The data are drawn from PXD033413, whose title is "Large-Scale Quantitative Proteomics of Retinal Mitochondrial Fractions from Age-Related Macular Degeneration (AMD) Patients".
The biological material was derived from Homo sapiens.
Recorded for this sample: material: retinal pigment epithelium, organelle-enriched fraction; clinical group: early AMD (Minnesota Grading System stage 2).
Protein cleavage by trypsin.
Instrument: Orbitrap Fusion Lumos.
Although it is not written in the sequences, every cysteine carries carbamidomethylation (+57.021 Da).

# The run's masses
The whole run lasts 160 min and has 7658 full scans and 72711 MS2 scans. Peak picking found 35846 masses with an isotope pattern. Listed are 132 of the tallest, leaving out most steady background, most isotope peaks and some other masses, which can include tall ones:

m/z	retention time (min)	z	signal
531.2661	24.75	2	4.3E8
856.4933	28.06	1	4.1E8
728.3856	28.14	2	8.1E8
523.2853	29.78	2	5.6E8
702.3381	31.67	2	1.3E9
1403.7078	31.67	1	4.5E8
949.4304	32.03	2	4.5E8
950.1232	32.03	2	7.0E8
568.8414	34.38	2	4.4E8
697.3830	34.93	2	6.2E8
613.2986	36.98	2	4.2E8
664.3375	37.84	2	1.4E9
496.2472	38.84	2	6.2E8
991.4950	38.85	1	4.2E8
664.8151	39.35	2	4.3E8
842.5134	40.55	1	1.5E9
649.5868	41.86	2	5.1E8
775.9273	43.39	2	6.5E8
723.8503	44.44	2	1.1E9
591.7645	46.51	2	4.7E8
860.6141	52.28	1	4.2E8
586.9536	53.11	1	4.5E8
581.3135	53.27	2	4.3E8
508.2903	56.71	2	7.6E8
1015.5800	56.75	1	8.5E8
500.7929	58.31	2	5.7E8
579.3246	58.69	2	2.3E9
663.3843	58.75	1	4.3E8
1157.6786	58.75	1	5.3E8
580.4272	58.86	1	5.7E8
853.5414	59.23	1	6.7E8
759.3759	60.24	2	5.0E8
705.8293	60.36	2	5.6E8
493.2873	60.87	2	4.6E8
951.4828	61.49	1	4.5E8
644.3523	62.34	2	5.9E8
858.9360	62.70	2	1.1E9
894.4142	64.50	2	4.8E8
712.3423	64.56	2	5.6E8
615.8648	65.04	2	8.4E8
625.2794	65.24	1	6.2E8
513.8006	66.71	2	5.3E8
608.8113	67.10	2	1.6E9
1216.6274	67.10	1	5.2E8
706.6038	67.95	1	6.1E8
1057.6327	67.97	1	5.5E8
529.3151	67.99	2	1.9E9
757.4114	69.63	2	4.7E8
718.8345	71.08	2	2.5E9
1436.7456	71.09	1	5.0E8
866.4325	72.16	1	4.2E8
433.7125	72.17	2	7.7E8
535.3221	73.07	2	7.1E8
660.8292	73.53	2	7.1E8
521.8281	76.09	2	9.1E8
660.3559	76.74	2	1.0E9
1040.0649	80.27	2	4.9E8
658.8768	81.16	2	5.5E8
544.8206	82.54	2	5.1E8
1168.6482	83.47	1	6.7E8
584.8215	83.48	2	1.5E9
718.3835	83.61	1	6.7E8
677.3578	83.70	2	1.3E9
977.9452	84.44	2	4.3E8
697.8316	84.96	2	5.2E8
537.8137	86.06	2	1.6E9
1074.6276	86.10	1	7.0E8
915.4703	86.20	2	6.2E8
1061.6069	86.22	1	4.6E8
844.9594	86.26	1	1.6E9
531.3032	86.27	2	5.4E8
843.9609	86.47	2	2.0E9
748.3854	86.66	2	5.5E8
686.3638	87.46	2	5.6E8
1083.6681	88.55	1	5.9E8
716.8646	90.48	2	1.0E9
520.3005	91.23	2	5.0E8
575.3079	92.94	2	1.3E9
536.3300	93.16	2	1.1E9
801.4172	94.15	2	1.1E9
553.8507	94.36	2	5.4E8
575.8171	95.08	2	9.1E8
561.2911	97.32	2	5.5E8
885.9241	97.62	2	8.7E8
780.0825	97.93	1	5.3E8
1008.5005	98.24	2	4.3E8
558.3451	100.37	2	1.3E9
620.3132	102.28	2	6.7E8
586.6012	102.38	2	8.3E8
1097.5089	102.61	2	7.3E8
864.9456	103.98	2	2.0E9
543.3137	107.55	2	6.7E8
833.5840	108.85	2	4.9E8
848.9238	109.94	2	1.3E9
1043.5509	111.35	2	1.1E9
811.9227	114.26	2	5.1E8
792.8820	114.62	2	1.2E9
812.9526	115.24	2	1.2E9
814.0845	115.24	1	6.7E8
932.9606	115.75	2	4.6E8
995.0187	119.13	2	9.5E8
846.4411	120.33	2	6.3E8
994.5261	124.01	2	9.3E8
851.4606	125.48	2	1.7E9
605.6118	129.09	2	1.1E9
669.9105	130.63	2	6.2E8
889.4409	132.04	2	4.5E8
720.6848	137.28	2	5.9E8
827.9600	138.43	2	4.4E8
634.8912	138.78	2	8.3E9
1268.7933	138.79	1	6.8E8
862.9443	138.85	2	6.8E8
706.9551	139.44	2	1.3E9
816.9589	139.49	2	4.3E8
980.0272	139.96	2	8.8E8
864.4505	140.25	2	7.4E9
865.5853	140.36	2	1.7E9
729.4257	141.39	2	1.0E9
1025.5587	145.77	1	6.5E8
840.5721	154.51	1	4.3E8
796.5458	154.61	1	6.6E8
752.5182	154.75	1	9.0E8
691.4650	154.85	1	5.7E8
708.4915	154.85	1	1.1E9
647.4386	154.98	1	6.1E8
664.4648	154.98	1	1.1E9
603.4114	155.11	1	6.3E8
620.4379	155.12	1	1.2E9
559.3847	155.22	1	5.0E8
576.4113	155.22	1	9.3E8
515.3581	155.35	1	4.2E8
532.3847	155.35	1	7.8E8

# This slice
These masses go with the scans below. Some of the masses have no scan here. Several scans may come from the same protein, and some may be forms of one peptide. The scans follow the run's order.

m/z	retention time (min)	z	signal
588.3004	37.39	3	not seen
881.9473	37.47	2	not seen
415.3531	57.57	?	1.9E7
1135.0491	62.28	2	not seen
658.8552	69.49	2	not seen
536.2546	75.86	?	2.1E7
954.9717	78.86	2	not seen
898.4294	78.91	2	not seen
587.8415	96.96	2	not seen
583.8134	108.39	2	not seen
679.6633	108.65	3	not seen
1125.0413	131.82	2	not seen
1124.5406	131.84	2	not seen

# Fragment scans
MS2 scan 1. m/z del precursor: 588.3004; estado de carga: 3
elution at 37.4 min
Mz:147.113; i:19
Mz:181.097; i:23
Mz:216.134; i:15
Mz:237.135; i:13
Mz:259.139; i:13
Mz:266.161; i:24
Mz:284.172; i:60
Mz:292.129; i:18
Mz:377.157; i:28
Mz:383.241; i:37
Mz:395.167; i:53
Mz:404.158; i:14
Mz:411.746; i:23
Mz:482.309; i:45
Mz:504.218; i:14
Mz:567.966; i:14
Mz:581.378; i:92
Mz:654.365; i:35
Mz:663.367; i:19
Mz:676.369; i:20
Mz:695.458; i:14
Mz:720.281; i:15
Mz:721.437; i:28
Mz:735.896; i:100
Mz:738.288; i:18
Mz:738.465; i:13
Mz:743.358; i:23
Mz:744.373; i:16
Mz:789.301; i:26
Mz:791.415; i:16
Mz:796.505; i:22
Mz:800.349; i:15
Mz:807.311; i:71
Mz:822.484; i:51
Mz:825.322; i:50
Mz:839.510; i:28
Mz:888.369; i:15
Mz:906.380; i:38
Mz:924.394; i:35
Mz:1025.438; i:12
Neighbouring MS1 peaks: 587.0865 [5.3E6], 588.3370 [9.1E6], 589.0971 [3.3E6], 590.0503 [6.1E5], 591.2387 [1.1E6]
Annotated peaks: y5 581.378; b7-H2O 807.311; y2 284.172; b3 395.167; y7-NH3 822.484; b7 825.322; y4 482.309; b8-H2O 906.380; y3 383.241; b8 924.394; b3-H2O 377.157; y6-NH3 721.437; y7 839.510; y2-H2O 266.161; y7-NH3(2+) 411.746; y1 147.113; b6 738.288; b6-H2O 720.281; b7-H2O(2+) 404.158; b9-H2O(2+) 504.218; y6 738.465; int(VH) 237.135; int(TR[Deamidated]) 259.139; b9 1025.438
What it could be: {"EQHPDMSVTR[Deamidated]VVVHK": "90%"}

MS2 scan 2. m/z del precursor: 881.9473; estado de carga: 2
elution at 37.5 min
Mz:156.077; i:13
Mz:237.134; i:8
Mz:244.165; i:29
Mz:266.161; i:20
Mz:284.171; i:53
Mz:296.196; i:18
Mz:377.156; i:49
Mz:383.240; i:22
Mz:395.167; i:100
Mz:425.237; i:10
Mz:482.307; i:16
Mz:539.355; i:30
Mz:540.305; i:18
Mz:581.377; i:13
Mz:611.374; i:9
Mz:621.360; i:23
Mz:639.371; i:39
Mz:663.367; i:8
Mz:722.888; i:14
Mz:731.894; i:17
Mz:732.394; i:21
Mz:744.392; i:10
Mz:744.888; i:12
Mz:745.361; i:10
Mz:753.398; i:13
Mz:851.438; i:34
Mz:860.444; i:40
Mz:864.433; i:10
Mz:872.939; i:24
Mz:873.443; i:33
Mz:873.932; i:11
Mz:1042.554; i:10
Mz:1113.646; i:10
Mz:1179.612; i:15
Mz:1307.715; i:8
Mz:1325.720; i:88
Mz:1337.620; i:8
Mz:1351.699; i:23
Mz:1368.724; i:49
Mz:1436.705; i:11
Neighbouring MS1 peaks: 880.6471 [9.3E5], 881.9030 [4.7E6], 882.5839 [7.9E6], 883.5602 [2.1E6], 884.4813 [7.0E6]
Annotated peaks: b3 395.167; y2 284.171; y12 1368.724; b3-H2O 377.156; prec-NH3(2+) 873.443; prec-H2O(2+) 872.939; y12-NH3 1351.699; y3 383.240; y2-H2O 266.161; y4 482.307; y13(2+) 753.398; y5 581.377; y13-NH3(2+) 744.888; y13-H2O(2+) 744.392; int(VH) 237.134
What it could be: {"EQHPDMSVTR[Deamidated]VVVHK": "40%"}

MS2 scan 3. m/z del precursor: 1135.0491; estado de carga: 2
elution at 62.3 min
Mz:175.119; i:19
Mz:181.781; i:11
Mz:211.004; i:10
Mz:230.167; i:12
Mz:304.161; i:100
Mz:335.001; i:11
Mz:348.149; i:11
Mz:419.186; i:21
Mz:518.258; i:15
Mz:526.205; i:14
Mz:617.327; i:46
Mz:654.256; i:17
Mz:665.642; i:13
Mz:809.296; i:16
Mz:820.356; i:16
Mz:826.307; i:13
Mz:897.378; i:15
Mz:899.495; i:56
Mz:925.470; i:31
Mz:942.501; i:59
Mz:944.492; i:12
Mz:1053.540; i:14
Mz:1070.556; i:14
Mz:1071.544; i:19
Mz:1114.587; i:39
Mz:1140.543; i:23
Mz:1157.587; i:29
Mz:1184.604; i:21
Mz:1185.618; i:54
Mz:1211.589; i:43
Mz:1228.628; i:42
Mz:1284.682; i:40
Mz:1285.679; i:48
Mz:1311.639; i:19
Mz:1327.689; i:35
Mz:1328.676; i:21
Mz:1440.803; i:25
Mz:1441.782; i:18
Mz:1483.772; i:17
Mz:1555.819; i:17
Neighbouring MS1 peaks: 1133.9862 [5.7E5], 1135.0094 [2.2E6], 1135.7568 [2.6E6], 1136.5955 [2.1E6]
Annotated peaks: y2 304.161; y8 942.501; y5 617.327; y11-NH3 1211.589; y11 1228.628; y12 1327.689; y8-NH3 925.470; y10 1157.587; y3 419.186; y1 175.119; y14 1483.772; b6-NH3 654.256; y4 518.258; y9-NH3 1053.540; b5-NH3 526.205; y9 1070.556; b8-NH3 826.307
What it could be: {"AWGNNQDGVVASQPAR[Deamidated]VVDER": "90%"}

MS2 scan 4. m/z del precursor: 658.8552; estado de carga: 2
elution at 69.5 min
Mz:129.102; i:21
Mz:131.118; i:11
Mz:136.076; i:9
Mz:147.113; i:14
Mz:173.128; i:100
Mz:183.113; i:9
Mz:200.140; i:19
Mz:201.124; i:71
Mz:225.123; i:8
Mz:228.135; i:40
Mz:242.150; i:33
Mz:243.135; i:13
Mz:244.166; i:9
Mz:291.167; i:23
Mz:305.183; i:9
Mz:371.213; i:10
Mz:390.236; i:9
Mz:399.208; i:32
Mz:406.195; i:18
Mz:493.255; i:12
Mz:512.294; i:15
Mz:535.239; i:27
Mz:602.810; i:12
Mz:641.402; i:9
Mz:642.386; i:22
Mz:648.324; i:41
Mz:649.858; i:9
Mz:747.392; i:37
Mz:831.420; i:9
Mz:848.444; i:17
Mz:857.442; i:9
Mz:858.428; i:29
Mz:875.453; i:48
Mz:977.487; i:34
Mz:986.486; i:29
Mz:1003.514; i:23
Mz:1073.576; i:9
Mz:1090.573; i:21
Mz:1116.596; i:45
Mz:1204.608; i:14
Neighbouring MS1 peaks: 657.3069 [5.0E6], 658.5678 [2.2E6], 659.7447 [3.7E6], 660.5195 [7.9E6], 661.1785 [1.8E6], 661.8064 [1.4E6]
Annotated peaks: a2 173.128; b2 201.124; y8 875.453; y10 1116.596; y6 648.324; int(QV) 228.135; y7 747.392; int(LQ) 242.150; y9-NH3 986.486; y8-NH3 858.428; y5 535.239; y9 1003.514; y3 291.167; y1-H2O 129.102; int(QV-CO) 200.140; y4 406.195; y1 147.113; int(IE) 243.135; y9-H2O(2+) 493.255; y8-H2O 857.442; b2-H2O 183.113; prec-H2O(2+) 649.858; int(IE-H2O) 225.123
What it could be: {"TVLQQVIEDGSK": "99%"}

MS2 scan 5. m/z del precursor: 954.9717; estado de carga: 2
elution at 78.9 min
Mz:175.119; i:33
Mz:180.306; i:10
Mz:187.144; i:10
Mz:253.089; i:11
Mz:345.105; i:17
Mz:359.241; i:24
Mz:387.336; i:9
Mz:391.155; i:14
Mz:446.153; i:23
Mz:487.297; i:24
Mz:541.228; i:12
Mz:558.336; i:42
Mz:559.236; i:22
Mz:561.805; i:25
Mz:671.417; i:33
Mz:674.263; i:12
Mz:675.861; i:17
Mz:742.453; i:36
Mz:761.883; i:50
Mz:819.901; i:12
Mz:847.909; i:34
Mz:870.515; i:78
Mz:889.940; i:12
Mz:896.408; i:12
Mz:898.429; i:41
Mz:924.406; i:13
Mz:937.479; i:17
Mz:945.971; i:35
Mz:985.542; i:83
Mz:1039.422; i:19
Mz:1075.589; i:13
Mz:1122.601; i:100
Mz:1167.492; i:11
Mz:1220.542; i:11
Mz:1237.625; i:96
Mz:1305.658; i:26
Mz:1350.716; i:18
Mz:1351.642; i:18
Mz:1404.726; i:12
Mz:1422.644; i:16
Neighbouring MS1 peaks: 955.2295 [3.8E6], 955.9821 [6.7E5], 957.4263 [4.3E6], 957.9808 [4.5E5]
Annotated peaks: y10 1122.601; y11 1237.625; y9 985.542; y8 870.515; y14(2+) 761.883; y5 558.336; y17(2+) 898.429; y7 742.453; prec-H2O(2+) 945.971; y16(2+) 847.909; y6 671.417; y1 175.119; y10(2+) 561.805; y3 359.241; y4 487.297; b6 559.236; b10 1039.422; y12 1350.716; int(GDGD) 345.105; y12(2+) 675.861; b14 1422.644; b9 924.406; a9 896.408; b6-H2O 541.228; b11 1167.492; a2 187.144
What it could be: {"ITGDGDIDHDQALAQAIR": "99%"}

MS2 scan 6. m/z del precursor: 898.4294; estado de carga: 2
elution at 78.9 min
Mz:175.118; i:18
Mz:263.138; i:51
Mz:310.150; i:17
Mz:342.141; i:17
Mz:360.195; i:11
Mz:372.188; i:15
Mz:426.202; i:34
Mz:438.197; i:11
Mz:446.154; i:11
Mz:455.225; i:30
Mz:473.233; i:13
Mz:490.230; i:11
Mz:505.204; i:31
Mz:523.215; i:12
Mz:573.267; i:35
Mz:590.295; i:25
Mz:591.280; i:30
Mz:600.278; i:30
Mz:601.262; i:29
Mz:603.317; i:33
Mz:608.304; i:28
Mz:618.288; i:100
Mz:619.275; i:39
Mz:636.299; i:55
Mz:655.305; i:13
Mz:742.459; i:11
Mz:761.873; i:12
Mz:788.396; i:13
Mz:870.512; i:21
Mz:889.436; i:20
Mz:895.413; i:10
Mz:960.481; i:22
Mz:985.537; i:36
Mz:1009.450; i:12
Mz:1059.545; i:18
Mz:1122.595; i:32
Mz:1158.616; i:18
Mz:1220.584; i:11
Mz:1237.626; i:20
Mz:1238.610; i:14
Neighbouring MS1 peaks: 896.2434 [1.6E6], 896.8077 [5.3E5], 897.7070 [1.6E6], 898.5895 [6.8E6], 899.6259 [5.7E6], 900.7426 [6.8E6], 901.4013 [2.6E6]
Compared with scan 5, the neutral mass is about 113.08 Da lighter. The peaks in common include that scan's y1, y7, y8, y9, y10, y11 and y14(2+). Moved by the same mass: scan 5's b6 to 446.154 (b5 here).
Annotated peaks: y9 985.537; y10 1122.595; y8 870.512; y11 1237.626; prec-H2O(2+) 889.436; y1 175.118; y14(2+) 761.873; b5 446.154; y7 742.459; y11-NH3 1220.584
What it could be: {"TGDGDIDHDQALAQAIR": "99%"}

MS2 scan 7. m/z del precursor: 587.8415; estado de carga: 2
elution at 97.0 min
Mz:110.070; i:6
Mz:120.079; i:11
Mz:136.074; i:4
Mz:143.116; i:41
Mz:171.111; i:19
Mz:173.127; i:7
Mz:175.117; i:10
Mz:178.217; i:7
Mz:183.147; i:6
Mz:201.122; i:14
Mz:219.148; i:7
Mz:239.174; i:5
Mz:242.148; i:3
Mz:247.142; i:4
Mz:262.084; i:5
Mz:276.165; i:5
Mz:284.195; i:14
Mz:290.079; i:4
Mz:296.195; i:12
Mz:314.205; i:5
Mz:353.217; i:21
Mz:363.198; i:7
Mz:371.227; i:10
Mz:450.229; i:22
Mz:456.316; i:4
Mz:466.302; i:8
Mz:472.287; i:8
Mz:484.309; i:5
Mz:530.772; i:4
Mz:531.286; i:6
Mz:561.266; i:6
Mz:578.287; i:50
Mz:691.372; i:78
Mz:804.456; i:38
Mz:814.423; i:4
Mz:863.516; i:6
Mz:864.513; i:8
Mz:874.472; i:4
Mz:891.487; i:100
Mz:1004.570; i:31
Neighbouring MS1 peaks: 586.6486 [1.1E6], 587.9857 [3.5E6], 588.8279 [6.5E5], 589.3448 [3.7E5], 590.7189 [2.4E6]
Annotated peaks: y8 891.487; y6 691.372; y5 578.287; a2 143.116; y7 804.456; y9 1004.570; y4 450.229; b4-H2O 353.217; b2 171.111; int(LS) 201.122; b3 284.195; int(ILS-H2O) 296.195; y1 175.117; b4 371.227; b5-H2O 466.302; int(LS-CO) 173.127; y3 363.198; y5-NH3 561.266; int(ILS) 314.205; b5 484.309; y2 276.165; a5 456.316; int(IQ) 242.148
What it could be: {"GILSLIQSSTR": "99%"}

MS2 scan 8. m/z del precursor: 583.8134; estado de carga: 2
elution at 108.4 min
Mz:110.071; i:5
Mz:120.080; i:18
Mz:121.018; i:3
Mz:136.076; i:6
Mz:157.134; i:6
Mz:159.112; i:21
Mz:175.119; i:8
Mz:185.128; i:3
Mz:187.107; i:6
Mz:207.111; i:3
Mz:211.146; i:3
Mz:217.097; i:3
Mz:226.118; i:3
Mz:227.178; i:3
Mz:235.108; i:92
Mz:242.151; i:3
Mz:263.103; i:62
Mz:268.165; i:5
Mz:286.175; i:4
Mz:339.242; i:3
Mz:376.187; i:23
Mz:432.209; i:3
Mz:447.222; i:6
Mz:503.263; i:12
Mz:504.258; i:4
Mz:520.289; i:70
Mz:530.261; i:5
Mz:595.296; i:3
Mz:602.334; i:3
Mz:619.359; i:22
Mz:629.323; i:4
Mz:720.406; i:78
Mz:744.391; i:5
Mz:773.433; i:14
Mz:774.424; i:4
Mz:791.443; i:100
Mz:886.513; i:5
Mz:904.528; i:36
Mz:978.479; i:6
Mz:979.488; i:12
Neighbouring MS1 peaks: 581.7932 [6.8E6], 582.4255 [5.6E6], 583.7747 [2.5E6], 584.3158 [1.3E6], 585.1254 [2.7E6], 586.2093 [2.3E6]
Annotated peaks: y7 791.443; a2 235.108; y6 720.406; y4 520.289; b2 263.103; y8 904.528; b3 376.187; y5 619.359; F immonium 120.080; y7-H2O 773.433; y4-NH3 503.263; y1 175.119; b4 447.222; int(LA-CO) 157.134; int(LAT-H2O) 268.165; b5-H2O 530.261; b7 744.391; y8-H2O 886.513; y7-NH3 774.424; int(LAT) 286.175; y5-NH3 602.334; int(LA) 185.128
What it could be: {"DFLATVPTFR": "99%"}

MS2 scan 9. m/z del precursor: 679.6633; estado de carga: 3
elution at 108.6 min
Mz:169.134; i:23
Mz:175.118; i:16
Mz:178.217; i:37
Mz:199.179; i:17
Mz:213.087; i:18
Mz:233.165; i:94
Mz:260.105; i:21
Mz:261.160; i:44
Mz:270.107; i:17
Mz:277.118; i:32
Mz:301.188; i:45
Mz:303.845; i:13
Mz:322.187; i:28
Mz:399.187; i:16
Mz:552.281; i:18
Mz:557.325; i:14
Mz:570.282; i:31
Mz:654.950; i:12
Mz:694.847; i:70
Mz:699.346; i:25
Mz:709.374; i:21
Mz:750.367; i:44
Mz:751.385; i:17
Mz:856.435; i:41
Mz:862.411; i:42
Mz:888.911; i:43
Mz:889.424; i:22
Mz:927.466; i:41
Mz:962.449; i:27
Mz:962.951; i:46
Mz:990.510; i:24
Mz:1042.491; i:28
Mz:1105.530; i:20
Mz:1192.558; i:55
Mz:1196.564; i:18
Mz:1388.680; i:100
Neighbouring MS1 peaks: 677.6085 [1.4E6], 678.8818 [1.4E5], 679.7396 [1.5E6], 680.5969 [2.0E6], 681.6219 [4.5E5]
Annotated peaks: y11 1388.680; a2 233.165; y11(2+) 694.847; y9 1192.558; y15(2+) M+1 962.951; y12-NH3(2+) 750.367; b2 261.160; y14(2+) 888.911; y6 862.411; int(FE) 277.118; y2 322.187; y15(2+) 962.449; y5 699.346; y7 990.510; int(MQ) 260.105; y8 1105.530; y4 552.281; y1 175.118; int(PVSD) 399.187
What it could be: {"LFEMQPVSDKYFTEFR": "99%"}

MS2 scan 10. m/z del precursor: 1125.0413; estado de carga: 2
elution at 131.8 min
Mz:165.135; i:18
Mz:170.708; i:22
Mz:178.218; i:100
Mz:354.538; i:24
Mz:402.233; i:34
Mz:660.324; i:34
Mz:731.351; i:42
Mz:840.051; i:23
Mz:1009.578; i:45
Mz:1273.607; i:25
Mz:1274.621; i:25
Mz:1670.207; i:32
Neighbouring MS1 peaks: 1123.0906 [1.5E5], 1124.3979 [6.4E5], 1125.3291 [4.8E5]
Annotated peaks: y7 731.351; y6 660.324; y4 402.233; y11 M+1 1274.621; y11 1273.607
What it could be: {"AATFLEDVQNWELAEEGPTK picked at isotope +1": "60%"}

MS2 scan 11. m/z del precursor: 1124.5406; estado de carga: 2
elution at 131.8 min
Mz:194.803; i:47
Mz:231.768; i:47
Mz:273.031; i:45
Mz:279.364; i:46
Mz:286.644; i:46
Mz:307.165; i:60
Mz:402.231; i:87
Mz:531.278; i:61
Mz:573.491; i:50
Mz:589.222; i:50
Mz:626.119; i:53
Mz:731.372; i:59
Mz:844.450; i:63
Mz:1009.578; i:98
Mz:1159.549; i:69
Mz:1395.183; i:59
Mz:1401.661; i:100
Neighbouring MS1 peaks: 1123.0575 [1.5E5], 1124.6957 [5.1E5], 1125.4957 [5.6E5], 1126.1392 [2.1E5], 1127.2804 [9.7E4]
Annotated peaks: y12 1401.661; y4 402.231; y10 1159.549; y8 844.450; y5 531.278
What it could be: {"AATFLEDVQNWELAEEGPTK": "90%"}

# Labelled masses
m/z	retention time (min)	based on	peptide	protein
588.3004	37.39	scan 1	EQHPDMSVTR[Deamidated]VVVHK	EPB41L2
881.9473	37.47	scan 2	EQHPDMSVTR[Deamidated]VVVHK (only a guess)	EPB41L2, if the peptide is right
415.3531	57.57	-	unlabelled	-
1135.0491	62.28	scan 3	AWGNNQDGVVASQPAR[Deamidated]VVDER	SNAP25
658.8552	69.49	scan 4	TVLQQVIEDGSK	RARS2
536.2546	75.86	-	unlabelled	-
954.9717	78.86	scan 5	ITGDGDIDHDQALAQAIR	EPB41L2
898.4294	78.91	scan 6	TGDGDIDHDQALAQAIR	EPB41L2
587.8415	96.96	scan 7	GILSLIQSSTR	MFF
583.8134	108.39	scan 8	DFLATVPTFR	GRK7
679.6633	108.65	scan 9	LFEMQPVSDKYFTEFR	GRK7
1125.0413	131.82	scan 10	AATFLEDVQNWELAEEGPTK picked at isotope +1 (uncertain)	GRK7, if the peptide is right
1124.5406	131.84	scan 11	AATFLEDVQNWELAEEGPTK	GRK7

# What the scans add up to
- Scans 1, 5 and 6: 3 peptides of Band 4.1-like protein 2 (EPB41L2, O43491). These scans cover residues 960-977 and 981-995 of its 1005 residues. Scan 2 may belong here too.
- Scans 8, 9 and 11: 3 peptides of Rhodopsin kinase GRK7 (GRK7, Q8WTQ7). These scans cover residues 72-81, 83-102 and 180-195 of its 553 residues. Scan 10 may belong here too.